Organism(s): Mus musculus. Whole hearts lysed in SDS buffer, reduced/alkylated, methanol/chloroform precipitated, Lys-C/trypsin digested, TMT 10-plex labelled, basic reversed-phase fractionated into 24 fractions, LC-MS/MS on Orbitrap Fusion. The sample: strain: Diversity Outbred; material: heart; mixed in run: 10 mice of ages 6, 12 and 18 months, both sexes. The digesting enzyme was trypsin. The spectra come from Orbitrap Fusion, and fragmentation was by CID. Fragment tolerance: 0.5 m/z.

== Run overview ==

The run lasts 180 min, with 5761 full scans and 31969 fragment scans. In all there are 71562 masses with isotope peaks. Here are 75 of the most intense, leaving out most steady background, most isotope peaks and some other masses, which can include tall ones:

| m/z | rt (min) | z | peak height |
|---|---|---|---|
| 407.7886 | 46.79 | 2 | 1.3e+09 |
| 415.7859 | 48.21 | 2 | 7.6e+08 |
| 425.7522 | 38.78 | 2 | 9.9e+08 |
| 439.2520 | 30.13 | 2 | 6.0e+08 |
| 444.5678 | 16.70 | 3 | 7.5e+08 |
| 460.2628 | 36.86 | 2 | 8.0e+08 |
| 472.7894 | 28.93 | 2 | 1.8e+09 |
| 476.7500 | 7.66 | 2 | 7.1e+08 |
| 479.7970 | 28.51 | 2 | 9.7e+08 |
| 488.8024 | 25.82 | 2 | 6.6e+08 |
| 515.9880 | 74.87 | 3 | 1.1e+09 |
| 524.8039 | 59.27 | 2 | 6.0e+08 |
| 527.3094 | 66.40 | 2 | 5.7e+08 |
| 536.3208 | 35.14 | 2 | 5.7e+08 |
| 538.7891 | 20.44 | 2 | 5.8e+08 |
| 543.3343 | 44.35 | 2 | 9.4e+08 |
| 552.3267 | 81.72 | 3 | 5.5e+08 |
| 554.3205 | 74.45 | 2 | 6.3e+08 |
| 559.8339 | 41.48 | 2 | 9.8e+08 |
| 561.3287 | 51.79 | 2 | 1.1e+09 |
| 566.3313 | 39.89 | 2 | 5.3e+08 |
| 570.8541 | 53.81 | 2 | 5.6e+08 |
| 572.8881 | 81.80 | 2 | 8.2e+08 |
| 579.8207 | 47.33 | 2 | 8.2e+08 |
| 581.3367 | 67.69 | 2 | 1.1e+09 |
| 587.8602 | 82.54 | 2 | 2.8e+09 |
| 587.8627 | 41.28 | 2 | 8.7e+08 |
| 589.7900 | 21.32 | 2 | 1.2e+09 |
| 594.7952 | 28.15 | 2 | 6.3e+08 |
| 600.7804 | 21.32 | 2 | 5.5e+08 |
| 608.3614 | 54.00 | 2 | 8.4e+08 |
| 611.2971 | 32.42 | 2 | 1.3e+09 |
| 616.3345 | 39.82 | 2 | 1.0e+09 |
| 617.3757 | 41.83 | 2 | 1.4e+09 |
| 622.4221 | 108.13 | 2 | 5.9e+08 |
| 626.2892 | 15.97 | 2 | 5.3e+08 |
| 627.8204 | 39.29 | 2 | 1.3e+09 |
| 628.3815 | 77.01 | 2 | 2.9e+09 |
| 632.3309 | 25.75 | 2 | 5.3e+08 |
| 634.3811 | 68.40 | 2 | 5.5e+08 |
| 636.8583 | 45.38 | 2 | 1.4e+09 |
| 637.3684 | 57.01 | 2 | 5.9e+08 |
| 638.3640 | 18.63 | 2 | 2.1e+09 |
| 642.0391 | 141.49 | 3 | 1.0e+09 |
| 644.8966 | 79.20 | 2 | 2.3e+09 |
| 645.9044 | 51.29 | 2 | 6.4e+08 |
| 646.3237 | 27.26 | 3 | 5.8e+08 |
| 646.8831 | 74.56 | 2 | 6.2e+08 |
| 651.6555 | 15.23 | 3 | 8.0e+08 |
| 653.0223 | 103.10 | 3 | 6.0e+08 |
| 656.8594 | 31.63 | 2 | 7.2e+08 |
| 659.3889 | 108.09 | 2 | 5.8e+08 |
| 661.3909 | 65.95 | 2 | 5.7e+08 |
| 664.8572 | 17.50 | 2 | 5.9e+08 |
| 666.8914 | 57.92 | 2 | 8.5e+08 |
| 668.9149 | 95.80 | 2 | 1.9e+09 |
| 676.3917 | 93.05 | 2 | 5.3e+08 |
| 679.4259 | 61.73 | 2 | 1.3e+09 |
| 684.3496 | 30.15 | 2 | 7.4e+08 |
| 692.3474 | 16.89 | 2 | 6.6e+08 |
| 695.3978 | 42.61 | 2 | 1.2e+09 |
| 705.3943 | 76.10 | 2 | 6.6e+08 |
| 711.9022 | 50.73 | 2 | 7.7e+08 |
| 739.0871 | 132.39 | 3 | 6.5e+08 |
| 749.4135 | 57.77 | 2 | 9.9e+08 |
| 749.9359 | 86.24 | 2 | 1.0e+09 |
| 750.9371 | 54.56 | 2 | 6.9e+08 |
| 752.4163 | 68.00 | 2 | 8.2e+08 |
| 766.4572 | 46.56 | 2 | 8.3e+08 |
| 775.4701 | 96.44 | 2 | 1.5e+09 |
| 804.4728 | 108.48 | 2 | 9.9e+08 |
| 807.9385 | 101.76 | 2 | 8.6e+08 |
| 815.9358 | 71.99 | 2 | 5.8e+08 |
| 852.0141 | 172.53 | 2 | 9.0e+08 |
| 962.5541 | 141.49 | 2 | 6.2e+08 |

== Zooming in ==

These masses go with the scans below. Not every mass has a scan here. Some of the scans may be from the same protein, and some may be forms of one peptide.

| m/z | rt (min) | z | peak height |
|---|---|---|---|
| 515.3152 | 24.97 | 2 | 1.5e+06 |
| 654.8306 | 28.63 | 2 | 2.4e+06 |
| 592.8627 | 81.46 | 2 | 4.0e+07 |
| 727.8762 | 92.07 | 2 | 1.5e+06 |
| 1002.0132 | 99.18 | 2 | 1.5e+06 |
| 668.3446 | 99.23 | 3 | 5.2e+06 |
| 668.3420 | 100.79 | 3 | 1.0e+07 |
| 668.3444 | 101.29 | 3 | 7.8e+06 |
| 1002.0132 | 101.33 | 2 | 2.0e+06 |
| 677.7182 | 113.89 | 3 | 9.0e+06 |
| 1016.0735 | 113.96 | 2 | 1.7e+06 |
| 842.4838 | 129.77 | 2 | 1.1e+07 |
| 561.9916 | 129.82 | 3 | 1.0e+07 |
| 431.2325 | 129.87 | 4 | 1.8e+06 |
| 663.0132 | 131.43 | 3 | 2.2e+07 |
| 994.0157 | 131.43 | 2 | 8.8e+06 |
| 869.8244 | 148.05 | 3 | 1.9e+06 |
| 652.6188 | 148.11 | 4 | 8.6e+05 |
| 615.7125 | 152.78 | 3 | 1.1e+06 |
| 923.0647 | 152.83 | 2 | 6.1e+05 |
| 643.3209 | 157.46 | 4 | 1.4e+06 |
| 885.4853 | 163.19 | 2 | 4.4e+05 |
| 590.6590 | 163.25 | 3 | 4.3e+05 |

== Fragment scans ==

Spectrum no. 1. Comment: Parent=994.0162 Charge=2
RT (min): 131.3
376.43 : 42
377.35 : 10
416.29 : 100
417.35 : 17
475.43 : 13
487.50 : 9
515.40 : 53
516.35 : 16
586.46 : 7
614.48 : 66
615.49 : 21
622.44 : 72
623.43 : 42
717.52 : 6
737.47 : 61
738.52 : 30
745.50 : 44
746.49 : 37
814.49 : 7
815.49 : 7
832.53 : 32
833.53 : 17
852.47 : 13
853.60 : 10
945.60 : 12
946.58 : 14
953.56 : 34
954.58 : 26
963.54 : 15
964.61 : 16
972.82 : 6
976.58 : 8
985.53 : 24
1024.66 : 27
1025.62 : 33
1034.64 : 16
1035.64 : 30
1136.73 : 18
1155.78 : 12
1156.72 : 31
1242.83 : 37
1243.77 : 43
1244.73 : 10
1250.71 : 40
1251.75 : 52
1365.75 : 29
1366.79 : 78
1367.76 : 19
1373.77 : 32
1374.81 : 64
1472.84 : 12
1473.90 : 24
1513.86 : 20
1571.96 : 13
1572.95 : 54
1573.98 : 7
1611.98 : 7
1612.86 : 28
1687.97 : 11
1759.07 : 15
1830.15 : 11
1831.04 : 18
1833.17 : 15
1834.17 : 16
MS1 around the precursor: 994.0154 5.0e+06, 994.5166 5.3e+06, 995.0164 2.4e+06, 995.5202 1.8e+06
Proposed peptide: (+229.16)-ADVVMSMATDDFVK(+229.16) (prob. 0.99)
From: Hydroxysteroid dehydrogenase-like protein 2 (Hsdl2, Q2TPA8)
Explained peaks: [(416.29, "b2"), (622.44, "y3"), (614.48, "b4"), (737.47, "y4"), (515.40, "b3"), (745.50, "b5"), (376.43, "y1"), (1250.71, "b10"), (1242.83, "y9"), (953.56, "y6"), (832.53, "b6"), (1373.77, "y10"), (738.52, "y4 M+1"), (1365.75, "b11"), (1024.66, "y7"), (954.58, "y6 M+1"), (615.49, "b4 M+1"), (833.53, "b6 M+1"), (417.35, "b2 M+1"), (516.35, "b3 M+1"), (1034.64, "b8"), (963.54, "b7"), (852.47, "y5"), (1571.96, "y12"), (475.43, "y2"), (1472.84, "y11"), (945.60, "b7-H2O"), (1155.78, "y8"), (377.35, "y1 M+1"), (487.50, "a3"), (815.49, "b6-NH3"), (586.46, "a4"), (814.49, "b6-H2O"), (1611.98, "b13"), (717.52, "a5")]

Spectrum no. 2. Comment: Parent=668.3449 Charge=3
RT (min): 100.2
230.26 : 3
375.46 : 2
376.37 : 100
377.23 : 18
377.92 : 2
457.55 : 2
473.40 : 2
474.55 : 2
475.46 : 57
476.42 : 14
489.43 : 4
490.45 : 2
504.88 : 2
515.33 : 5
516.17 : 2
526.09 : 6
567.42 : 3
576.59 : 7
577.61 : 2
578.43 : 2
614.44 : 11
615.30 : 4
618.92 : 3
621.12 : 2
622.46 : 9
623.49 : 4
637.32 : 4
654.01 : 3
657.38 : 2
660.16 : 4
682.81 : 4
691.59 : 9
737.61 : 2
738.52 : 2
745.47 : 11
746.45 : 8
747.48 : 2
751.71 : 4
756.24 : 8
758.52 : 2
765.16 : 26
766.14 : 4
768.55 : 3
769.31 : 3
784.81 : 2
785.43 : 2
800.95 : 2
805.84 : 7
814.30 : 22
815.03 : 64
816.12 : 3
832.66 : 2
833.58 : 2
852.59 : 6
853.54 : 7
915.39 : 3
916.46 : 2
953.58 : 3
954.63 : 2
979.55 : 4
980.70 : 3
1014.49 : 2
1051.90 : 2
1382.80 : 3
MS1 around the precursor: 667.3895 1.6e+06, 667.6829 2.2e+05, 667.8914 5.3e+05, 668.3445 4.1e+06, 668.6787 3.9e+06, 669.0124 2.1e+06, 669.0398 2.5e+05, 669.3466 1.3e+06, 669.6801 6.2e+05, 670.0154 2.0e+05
Relative to scan 1, the neutral mass is about 16.00 Da heavier. The peaks in common include that scan's b4, b5, y1, y2, y3, y4, y5 and y6. Moved by the same mass: that scan's b7 to 979.55.
Proposed peptide: (+229.16)-ADVVMSM(+15.99)ATDDFVK(+229.16) (prob. 0.90) or (+229.16)-ADVVM(+15.99)SMATDDFVK(+229.16) (prob. 0.05)
From: Hydroxysteroid dehydrogenase-like protein 2 (Hsdl2, Q2TPA8)
Explained peaks (best match): [(376.37, "y1"), (475.46, "y2"), (765.16, "b12++"), (814.30, "b13++"), (377.23, "y1 M+1"), (476.42, "y2 M+1"), (614.44, "b4"), (745.47, "b5"), (691.59, "b11++"), (622.46, "y3"), (576.59, "b9++"), (852.59, "y5"), (515.33, "b3"), (623.49, "y3 M+1"), (615.30, "b4 M+1"), (979.55, "b7"), (567.42, "b9-H2O++"), (953.58, "y6"), (980.70, "b7 M+1"), (737.61, "y4"), (516.17, "b3 M+1")]

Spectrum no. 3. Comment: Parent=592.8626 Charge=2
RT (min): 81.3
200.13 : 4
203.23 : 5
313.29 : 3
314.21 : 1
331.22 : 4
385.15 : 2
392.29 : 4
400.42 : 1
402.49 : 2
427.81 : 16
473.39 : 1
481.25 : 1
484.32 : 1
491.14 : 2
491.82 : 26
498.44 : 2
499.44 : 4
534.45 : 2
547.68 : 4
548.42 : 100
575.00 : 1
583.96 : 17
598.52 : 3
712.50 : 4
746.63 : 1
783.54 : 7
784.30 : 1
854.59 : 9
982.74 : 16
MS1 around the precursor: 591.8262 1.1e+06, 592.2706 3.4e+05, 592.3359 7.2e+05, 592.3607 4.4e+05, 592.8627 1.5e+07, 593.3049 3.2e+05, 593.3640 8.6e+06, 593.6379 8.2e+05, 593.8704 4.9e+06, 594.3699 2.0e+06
Proposed peptide: (+229.16)-AVVVNAAQLA (prob. 0.99)
From: Mitochondrial 2-oxoglutarate/malate carrier protein (Slc25a11, Q9CR62)
Explained peaks: [(583.96, "precursor-H2O++"), (982.74, "b8"), (854.59, "b7"), (783.54, "b6"), (203.23, "y2"), (712.50, "b5"), (331.22, "y3"), (499.44, "b3"), (313.29, "y3-H2O"), (598.52, "b4"), (402.49, "y4")]

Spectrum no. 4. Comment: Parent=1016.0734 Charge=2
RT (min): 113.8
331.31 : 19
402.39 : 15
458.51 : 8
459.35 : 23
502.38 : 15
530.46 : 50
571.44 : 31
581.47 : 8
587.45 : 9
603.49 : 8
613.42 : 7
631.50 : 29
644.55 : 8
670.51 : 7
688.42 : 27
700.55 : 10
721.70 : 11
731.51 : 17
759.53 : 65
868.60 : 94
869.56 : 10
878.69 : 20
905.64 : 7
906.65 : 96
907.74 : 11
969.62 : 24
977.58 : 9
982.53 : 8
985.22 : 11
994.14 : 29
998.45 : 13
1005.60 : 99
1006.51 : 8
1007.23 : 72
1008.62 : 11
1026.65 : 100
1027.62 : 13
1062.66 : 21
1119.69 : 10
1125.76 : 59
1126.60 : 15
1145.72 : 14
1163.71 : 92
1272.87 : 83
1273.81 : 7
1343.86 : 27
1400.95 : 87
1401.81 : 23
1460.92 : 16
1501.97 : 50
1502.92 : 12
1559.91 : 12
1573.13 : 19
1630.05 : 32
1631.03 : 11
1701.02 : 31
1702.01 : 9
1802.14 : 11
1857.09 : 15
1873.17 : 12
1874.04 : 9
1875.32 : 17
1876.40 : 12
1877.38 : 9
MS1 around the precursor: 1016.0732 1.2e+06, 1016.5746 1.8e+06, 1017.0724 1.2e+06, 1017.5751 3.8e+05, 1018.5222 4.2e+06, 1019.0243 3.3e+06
Proposed peptide: (+229.16)-TAGATGAFVGTPAEVALIR (prob. 0.99)
From: Mitochondrial 2-oxoglutarate/malate carrier protein (Slc25a11, Q9CR62)
Explained peaks: [(1026.65, "y10"), (1005.60, "b9"), (906.65, "b8"), (868.60, "y8"), (1163.71, "b11"), (1400.95, "y14"), (1272.87, "y12"), (1007.23, "precursor-H2O++"), (759.53, "b7"), (1125.76, "y11"), (530.46, "b4"), (1501.97, "y15"), (1630.05, "y17"), (571.44, "y5"), (1701.02, "y18"), (631.50, "b5"), (688.42, "b6"), (1343.86, "y13"), (969.62, "y9"), (459.35, "b3"), (1401.81, "y14 M+1"), (1062.66, "b10"), (1573.13, "y16"), (331.31, "b1"), (731.51, "a7"), (1460.92, "b14"), (1857.09, "b18"), (502.38, "a4"), (1126.60, "y11 M+1"), (402.39, "b2"), (1145.72, "b11-H2O"), (1027.62, "y10 M+1"), (1502.92, "y15 M+1"), (1559.91, "b15"), (1008.62, "y10-H2O"), (907.74, "b8 M+1"), (700.55, "y6"), (869.56, "y8 M+1"), (1702.01, "y18 M+1"), (1006.51, "b9 M+1"), (603.49, "a5"), (1273.81, "y12 M+1"), (613.42, "b5-H2O"), (670.51, "b6-H2O")]

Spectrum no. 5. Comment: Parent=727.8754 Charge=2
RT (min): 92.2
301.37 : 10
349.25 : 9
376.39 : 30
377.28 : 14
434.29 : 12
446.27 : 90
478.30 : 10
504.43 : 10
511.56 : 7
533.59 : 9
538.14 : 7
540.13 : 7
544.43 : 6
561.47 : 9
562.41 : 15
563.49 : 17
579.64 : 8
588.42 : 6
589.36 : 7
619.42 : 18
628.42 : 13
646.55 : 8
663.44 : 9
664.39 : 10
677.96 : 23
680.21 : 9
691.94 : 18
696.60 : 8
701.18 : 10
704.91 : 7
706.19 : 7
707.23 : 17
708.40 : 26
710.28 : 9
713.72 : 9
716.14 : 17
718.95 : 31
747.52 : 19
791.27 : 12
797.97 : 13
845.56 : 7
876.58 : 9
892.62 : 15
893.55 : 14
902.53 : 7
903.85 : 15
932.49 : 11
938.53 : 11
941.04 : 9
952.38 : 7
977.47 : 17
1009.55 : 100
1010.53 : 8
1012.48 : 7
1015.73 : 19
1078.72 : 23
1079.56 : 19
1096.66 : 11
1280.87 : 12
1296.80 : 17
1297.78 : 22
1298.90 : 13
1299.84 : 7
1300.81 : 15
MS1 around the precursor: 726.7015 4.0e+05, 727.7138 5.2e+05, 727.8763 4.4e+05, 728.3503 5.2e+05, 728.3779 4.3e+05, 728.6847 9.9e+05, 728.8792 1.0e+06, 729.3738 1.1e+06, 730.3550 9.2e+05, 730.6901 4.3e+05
Proposed peptide: (+229.16)-FTTEWDSLAR (prob. 0.99)
From: Nesprin-1 (Syne1, Q6ZWR6)
Explained peaks: [(1009.55, "b6"), (446.27, "y4"), (718.95, "precursor-H2O++"), (708.40, "b4"), (747.52, "y6"), (977.47, "y8"), (377.28, "b1"), (1096.66, "b7"), (478.30, "b2"), (561.47, "y5 or b3-H2O"), (349.25, "a1"), (876.58, "y7 or b5-H2O"), (1010.53, "b6 M+1"), (544.43, "y5-NH3")]

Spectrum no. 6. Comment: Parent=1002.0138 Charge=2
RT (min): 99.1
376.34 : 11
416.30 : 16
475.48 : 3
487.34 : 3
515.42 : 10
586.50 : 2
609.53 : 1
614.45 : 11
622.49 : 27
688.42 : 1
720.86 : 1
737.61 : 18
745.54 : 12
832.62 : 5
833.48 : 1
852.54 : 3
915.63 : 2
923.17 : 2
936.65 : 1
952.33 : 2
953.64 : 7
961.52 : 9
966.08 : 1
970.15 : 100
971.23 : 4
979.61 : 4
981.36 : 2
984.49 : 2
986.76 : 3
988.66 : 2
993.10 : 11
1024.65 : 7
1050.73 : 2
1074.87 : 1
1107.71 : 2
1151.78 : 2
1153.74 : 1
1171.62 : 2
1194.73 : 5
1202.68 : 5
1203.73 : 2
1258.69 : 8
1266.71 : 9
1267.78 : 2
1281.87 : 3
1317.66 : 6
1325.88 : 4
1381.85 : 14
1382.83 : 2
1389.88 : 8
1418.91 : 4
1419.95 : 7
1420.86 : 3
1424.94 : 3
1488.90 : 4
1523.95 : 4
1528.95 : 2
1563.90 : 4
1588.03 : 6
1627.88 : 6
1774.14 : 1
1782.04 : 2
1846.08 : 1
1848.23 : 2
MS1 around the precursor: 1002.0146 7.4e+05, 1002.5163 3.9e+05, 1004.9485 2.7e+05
Same neutral mass as scan 2, at another charge. Shared peaks include that scan's b5, b7, y1, y2, y3, y4, y5 and y6.
Proposed peptide: (+229.16)-ADVVMSM(+15.99)ATDDFVK(+229.16) (prob. 0.99)
From: Hydroxysteroid dehydrogenase-like protein 2 (Hsdl2, Q2TPA8)
Explained peaks: [(622.49, "y3"), (737.61, "y4"), (416.30, "b2"), (1381.85, "b11"), (745.54, "b5"), (614.45, "b4"), (376.34, "y1"), (993.10, "precursor-H2O++"), (515.42, "b3"), (961.52, "b7-H2O"), (1266.71, "b10"), (1258.69, "y9"), (1389.88, "y10"), (1024.65, "y7"), (953.64, "y6"), (1627.88, "b13"), (1588.03, "y12"), (832.62, "b6"), (1488.90, "y11"), (979.61, "b7"), (475.48, "y2"), (852.54, "y5"), (487.34, "a3"), (1151.78, "b9"), (1382.83, "b11 M+1"), (1528.95, "b12"), (1050.73, "b8"), (1267.78, "b10 M+1"), (1153.74, "y8-H2O"), (833.48, "b6 M+1"), (936.65, "y6-NH3")]

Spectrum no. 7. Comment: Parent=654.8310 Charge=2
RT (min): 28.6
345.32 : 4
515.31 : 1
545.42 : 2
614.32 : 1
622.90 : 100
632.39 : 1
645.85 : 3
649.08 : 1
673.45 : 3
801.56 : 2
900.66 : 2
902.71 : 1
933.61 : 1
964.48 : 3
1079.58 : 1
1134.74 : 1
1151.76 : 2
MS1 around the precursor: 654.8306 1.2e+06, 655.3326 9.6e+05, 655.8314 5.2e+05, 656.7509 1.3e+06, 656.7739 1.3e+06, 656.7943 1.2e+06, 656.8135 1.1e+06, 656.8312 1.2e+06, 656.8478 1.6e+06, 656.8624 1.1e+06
Proposed peptide: (+229.16)-DSLQQM(+15.99)WR (prob. 0.90)
From: Transmembrane protein 177 (Tmem177, Q8BPE4)
Explained peaks: [(345.32, "b1"), (645.85, "precursor-H2O++"), (964.48, "y7"), (673.45, "b4"), (801.56, "b5"), (545.42, "b3"), (1134.74, "b7")]

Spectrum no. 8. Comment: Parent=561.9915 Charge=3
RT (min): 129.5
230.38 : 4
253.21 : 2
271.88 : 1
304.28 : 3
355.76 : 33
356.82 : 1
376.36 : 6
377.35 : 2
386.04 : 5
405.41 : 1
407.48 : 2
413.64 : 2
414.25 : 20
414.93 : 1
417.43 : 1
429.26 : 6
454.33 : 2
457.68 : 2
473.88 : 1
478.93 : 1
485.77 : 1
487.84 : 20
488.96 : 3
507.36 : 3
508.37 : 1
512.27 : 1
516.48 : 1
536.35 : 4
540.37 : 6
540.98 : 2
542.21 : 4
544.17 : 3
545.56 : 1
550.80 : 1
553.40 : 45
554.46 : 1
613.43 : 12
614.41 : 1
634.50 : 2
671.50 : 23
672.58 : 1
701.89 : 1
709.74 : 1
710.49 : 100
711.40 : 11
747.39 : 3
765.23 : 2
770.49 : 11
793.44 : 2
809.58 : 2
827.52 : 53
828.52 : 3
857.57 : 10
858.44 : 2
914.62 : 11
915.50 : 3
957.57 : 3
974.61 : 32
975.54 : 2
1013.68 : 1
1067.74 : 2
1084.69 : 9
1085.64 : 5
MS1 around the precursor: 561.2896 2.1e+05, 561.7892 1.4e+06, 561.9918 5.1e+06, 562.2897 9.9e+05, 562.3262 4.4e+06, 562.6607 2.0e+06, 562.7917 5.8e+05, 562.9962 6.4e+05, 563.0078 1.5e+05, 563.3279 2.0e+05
Proposed peptide: (+229.16)-AQLEVGFPPVLER (prob. 0.99)
From: Coenzyme Q-binding protein COQ10 homolog B, mitochondrial (Coq10a, E9Q3H6)
Explained peaks: [(710.49, "y6"), (827.52, "b6"), (355.76, "y6++"), (974.61, "b7"), (671.50, "b4"), (414.25, "b6++"), (487.84, "b7++"), (613.43, "y5"), (711.40, "y6 M+1"), (770.49, "b5"), (914.62, "y8"), (857.57, "y7"), (536.35, "b8++"), (507.36, "y9++"), (828.52, "b6 M+1"), (915.50, "y8 M+1"), (957.57, "b7-NH3"), (304.28, "y2"), (634.50, "b10++"), (858.44, "y7 M+1"), (975.54, "b7 M+1"), (614.41, "y5 M+1"), (672.58, "b4 M+1"), (1013.68, "y9")]

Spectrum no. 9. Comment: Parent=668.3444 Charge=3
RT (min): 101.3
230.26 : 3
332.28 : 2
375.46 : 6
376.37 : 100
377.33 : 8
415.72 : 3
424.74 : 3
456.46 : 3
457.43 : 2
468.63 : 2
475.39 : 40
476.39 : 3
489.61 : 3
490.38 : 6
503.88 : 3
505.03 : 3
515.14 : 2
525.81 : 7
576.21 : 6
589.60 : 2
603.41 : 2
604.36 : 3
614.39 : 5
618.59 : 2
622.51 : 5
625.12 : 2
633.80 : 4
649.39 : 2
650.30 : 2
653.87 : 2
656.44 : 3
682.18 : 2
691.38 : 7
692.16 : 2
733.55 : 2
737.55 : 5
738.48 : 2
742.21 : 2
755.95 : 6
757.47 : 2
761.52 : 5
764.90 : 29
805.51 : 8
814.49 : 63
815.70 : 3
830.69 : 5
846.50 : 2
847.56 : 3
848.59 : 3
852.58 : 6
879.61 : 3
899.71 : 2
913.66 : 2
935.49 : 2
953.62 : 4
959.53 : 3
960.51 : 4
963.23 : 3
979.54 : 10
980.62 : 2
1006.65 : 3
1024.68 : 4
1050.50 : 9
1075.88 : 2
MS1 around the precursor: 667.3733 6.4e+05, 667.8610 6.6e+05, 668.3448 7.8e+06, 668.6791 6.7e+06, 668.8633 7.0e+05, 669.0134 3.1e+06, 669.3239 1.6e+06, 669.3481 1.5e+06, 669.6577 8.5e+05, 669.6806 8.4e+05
The same precursor as scan 2. A modification may sit on another residue here, which would move the fragments between the two sites. The peaks in common include scan 2's b12++, b13++, y1, y2, y3, y4, y5 and y6.
Proposed peptide: (+229.16)-ADVVM(+15.99)SMATDDFVK(+229.16) (prob. 0.99)
From: Hydroxysteroid dehydrogenase-like protein 2 (Hsdl2, Q2TPA8)
Explained peaks: [(376.37, "y1"), (814.49, "b13++"), (475.39, "y2"), (764.90, "b12++"), (979.54, "b7"), (1050.50, "b8"), (805.51, "b13-H2O++"), (377.33, "y1 M+1"), (691.38, "b11++"), (525.81, "b8++"), (852.58, "y5"), (490.38, "b7++"), (755.95, "b12-H2O++"), (737.55, "y4"), (761.52, "b5"), (614.39, "b4"), (622.51, "y3"), (953.62, "y6"), (1024.68, "y7"), (1006.65, "y7-H2O"), (476.39, "y2 M+1"), (733.55, "a5"), (980.62, "b7 M+1"), (738.48, "y4 M+1")]

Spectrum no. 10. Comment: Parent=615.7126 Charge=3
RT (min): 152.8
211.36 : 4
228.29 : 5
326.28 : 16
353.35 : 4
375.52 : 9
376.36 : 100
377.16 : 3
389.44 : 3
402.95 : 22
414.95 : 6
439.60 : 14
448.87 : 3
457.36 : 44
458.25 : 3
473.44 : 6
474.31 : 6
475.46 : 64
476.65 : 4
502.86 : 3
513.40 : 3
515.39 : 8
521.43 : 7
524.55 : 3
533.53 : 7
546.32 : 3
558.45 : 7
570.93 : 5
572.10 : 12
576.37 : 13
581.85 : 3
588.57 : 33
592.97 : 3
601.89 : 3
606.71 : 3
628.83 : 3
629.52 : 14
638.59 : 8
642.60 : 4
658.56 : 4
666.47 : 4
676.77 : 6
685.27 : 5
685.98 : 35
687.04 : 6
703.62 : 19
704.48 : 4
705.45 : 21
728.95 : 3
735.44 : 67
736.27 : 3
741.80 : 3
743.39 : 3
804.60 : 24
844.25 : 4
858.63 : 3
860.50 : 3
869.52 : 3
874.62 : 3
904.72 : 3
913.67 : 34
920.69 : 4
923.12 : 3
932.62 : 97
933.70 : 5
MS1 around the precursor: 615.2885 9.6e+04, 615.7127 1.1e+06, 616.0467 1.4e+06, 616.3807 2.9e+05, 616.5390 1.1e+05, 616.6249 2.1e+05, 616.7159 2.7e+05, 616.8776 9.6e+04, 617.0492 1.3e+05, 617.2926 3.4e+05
Proposed peptide: (+229.16)-GATVFVQPLDLVK(+229.16) (prob. 0.99)
From: Mitochondrial 2-oxoglutarate/malate carrier protein (Slc25a11, Q9CR62)
Explained peaks: [(376.36, "y1"), (932.62, "b7"), (735.44, "b12++"), (475.46, "y2"), (457.36, "y6++"), (685.98, "b11++"), (913.67, "y6"), (588.57, "y3"), (804.60, "b6"), (402.95, "b6++"), (705.45, "b5"), (703.62, "y4"), (629.52, "b10++"), (572.10, "b9++"), (515.39, "b8++"), (558.45, "b4"), (521.43, "y7++"), (933.70, "b7 M+1"), (570.93, "y8++"), (704.48, "y4 M+1"), (476.65, "y2 M+1"), (377.16, "y1 M+1")]

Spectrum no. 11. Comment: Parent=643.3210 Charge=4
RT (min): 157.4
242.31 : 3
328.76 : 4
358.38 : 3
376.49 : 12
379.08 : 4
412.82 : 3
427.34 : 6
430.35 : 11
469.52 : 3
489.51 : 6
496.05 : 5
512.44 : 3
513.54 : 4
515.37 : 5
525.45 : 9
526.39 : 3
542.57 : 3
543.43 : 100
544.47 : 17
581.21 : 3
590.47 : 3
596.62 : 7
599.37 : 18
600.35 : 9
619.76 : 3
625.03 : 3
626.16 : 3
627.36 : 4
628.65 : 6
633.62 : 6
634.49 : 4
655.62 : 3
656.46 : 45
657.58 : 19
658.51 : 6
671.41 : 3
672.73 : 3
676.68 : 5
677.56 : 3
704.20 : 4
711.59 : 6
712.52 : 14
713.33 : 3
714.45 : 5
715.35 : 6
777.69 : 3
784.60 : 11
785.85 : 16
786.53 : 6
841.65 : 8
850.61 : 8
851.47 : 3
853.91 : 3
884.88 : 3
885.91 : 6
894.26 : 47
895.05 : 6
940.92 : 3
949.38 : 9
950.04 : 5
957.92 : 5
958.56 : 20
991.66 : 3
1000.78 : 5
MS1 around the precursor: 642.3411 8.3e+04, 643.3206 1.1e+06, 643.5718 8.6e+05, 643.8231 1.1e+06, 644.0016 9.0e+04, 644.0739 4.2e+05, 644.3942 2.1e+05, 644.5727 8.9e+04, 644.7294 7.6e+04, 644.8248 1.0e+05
Proposed peptide: (+229.16)-ISLLQSEFPQAVYIDSYSSR with a calcium ion in place of two protons (+37.947 Da); the site is not settled (prob. 0.90)
From: NADH dehydrogenase [ubiquinone] 1 alpha subcomplex assembly factor 3 (Ndufaf3, Q9JKL4)
Explained peaks: [(543.43, "b3"), (894.26, "y15++"), (656.46, "b4"), (657.58, "b4 M+1"), (599.37, "y5"), (544.47, "b3 M+1"), (785.85, "y13++"), (712.52, "y12++"), (430.35, "b2"), (784.60, "b5"), (525.45, "b3-H2O"), (600.35, "y5 M+1"), (949.38, "y16-NH3++ or y16-H2O++"), (850.61, "y14++"), (1000.78, "b7"), (957.92, "y16++"), (512.44, "y4"), (526.39, "b3-H2O M+1")]

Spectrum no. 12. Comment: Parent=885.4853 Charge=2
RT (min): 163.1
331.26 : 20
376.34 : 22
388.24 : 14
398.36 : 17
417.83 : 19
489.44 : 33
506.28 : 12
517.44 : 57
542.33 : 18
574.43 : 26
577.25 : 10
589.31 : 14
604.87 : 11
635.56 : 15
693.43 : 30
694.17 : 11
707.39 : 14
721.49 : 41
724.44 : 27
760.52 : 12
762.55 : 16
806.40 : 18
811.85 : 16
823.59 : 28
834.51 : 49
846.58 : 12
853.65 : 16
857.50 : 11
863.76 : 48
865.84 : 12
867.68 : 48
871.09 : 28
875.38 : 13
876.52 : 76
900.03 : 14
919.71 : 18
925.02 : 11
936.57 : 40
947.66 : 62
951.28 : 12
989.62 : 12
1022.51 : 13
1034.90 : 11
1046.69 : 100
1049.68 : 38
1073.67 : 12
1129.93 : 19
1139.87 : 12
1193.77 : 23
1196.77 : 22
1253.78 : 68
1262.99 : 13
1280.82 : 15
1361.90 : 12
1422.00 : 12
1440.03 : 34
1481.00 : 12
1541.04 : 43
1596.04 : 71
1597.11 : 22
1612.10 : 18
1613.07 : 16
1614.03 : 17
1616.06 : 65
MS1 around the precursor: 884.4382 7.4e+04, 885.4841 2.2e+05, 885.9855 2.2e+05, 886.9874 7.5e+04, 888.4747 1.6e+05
Proposed peptide: (+229.16)-TGEGFLLVFSVTDR (prob. 0.99)
From: Ras-related protein R-Ras2 (Rras2, P62071)
Explained peaks: [(1046.69, "b8"), (876.52, "precursor-H2O++"), (1596.04, "b13"), (1253.78, "y11"), (947.66, "b7"), (517.44, "b3"), (834.51, "b6"), (721.49, "b5"), (936.57, "y8"), (1049.68, "y9"), (1440.03, "y13"), (489.44, "a3"), (823.59, "y7"), (724.44, "y6"), (574.43, "b4"), (1193.77, "b9"), (1597.11, "b13 M+1"), (1196.77, "y10"), (331.26, "b1"), (1280.82, "b10"), (707.39, "y6-NH3"), (388.24, "b2"), (1481.00, "b12"), (1361.90, "b11-H2O"), (577.25, "y5")]

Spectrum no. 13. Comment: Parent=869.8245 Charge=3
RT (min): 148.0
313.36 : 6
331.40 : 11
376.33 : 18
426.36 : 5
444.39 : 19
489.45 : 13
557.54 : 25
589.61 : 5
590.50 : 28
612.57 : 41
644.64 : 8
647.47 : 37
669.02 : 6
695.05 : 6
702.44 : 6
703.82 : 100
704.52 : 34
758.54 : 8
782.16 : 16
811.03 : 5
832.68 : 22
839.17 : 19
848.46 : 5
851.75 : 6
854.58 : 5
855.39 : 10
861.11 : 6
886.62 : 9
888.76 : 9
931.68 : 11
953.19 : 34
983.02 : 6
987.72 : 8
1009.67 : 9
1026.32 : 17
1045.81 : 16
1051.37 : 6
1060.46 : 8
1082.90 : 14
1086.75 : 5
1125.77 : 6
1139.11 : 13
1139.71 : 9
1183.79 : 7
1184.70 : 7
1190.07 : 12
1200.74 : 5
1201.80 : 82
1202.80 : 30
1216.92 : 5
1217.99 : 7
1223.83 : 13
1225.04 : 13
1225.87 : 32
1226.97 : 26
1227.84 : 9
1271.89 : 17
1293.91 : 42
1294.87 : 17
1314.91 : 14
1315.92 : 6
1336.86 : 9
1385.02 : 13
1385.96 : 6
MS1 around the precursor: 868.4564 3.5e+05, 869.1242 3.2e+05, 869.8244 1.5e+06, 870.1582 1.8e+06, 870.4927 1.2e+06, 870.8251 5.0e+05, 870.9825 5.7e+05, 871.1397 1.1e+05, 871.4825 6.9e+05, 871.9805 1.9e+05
Proposed peptide: (+229.16)-TILSNQTVDIPENVEITLK(+229.16) and a sodium ion in place of a proton (+21.982 Da), position not fixed by the fragments (prob. 0.90)
From: Large ribosomal subunit protein uL6 (Rpl9, P51410)
Explained peaks: [(703.82, "y4"), (612.57, "b9++"), (953.19, "b15++"), (590.50, "y3"), (557.54, "b3"), (832.68, "y5"), (839.17, "b13++"), (444.39, "b2"), (376.33, "y1"), (1026.32, "y16++"), (1271.89, "y9"), (782.16, "b12++"), (1045.81, "y7"), (1082.90, "y17++"), (1223.83, "b9"), (1139.11, "y18++"), (1385.02, "y10"), (489.45, "y2"), (931.68, "y6"), (331.40, "b1"), (1336.86, "b10"), (888.76, "b14++"), (1009.67, "b16++"), (886.62, "b6"), (758.54, "b5"), (987.72, "b7"), (1060.46, "b17++"), (644.64, "b4"), (669.02, "b10++"), (1385.96, "y10 M+1"), (1051.37, "b17-H2O++"), (1086.75, "b8"), (426.36, "b2-H2O"), (811.03, "y12++")]

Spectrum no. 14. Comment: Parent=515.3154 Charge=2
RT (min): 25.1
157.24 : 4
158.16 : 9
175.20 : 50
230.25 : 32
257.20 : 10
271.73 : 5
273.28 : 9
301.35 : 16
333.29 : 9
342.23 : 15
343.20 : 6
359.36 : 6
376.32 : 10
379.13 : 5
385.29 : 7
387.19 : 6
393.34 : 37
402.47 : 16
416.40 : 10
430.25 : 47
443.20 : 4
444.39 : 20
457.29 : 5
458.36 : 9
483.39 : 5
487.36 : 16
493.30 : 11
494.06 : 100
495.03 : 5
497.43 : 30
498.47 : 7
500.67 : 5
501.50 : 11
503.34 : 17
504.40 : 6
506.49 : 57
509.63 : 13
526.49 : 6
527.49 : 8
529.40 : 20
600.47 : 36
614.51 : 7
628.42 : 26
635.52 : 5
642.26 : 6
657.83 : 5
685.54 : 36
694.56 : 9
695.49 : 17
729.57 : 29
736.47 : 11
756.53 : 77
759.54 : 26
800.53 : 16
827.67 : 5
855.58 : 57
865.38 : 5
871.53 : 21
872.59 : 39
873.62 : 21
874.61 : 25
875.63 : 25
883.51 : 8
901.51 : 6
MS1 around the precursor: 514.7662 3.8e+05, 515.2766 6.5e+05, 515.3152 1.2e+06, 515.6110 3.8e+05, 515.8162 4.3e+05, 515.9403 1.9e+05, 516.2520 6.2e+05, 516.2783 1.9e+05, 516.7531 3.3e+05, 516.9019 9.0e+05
Proposed peptide: (+229.16)-AEVVGAVR (prob. 0.99)
From: Inositol 1,4,5-triphosphate receptor associated 1 (Irag1, Q9WUX5)
Explained peaks: [(756.53, "b6"), (506.49, "precursor-H2O++"), (855.58, "b7"), (175.20, "y1"), (430.25, "b2"), (685.54, "b5"), (600.47, "y6"), (729.57, "y7"), (628.42, "b4"), (529.40, "b3"), (301.35, "b1"), (402.47, "y4 or a2"), (501.50, "a3 or y5"), (257.20, "y2-NH3"), (273.28, "a1"), (158.16, "y1-NH3"), (385.29, "y4-NH3"), (483.39, "y5-H2O"), (827.67, "a7"), (157.24, "y1-H2O")]

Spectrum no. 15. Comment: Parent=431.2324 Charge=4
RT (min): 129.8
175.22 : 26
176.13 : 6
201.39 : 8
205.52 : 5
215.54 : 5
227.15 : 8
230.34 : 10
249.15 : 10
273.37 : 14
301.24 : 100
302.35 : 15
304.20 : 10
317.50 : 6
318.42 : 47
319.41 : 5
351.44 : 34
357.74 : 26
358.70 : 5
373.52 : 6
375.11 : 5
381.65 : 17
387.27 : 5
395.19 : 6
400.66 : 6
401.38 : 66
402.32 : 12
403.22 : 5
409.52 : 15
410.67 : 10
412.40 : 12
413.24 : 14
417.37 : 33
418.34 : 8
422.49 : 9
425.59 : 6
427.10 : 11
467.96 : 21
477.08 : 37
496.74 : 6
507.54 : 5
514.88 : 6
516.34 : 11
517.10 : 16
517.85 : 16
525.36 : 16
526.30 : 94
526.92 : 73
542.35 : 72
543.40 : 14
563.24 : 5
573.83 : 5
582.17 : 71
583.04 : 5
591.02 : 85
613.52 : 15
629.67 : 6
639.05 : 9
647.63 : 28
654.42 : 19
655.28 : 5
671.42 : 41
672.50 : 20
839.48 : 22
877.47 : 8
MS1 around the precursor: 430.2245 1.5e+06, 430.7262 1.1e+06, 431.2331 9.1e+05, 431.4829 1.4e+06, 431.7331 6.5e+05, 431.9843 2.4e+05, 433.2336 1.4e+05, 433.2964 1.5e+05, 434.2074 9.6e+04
Proposed peptide: no confident match

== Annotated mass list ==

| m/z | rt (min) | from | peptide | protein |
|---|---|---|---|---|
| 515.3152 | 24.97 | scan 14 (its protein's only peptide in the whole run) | (+229.16)-AEVVGAVR | Irag1 (rests on one peptide) |
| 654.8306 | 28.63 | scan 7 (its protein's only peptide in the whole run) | (+229.16)-DSLQQM(+15.99)WR | Tmem177 (rests on one peptide) |
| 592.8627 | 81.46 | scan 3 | (+229.16)-AVVVNAAQLA | Slc25a11 |
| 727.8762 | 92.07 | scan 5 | (+229.16)-FTTEWDSLAR | Syne1 |
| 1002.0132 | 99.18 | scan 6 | (+229.16)-ADVVMSM(+15.99)ATDDFVK(+229.16) | Hsdl2 |
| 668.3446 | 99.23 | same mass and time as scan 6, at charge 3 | (+229.16)-ADVVMSM(+15.99)ATDDFVK(+229.16) | Hsdl2 |
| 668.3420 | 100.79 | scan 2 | (+229.16)-ADVVMSM(+15.99)ATDDFVK(+229.16) (site uncertain) | Hsdl2 |
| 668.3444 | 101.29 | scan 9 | (+229.16)-ADVVM(+15.99)SMATDDFVK(+229.16) | Hsdl2 |
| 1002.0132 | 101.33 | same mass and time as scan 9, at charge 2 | (+229.16)-ADVVM(+15.99)SMATDDFVK(+229.16) | Hsdl2 |
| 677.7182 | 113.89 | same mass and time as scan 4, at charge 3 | (+229.16)-TAGATGAFVGTPAEVALIR | Slc25a11 |
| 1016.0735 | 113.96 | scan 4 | (+229.16)-TAGATGAFVGTPAEVALIR | Slc25a11 |
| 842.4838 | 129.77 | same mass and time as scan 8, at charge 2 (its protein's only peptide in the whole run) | (+229.16)-AQLEVGFPPVLER | Coq10a (rests on one peptide) |
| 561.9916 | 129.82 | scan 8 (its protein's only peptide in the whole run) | (+229.16)-AQLEVGFPPVLER | Coq10a (rests on one peptide) |
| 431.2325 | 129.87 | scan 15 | not assigned | - |
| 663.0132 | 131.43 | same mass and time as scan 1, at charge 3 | (+229.16)-ADVVMSMATDDFVK(+229.16) | Hsdl2 |
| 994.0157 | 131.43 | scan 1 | (+229.16)-ADVVMSMATDDFVK(+229.16) | Hsdl2 |
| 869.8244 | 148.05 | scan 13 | (+229.16)-TILSNQTVDIPENVEITLK(+229.16) and a sodium ion in place of a proton (+21.982 Da), position not fixed by the fragments | Rpl9 |
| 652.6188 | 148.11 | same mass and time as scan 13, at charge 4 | (+229.16)-TILSNQTVDIPENVEITLK(+229.16) with a sodium ion in place of a proton (+21.982 Da) (unlocalised) | Rpl9 |
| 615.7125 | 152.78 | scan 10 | (+229.16)-GATVFVQPLDLVK(+229.16) | Slc25a11 |
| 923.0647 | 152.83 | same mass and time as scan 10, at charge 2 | (+229.16)-GATVFVQPLDLVK(+229.16) | Slc25a11 |
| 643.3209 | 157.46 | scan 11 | (+229.16)-ISLLQSEFPQAVYIDSYSSR and a calcium ion in place of two protons (+37.947 Da), position not fixed by the fragments | Ndufaf3 |
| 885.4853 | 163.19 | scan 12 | (+229.16)-TGEGFLLVFSVTDR | Rras2 |
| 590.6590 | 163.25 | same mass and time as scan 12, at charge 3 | (+229.16)-TGEGFLLVFSVTDR | Rras2 |

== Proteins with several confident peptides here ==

- Scans 3, 4 and 10: 3 peptides of Mitochondrial 2-oxoglutarate/malate carrier protein (Slc25a11, Q9CR62). These scans cover residues 34-46, 128-146 and 191-200 of its 314 residues.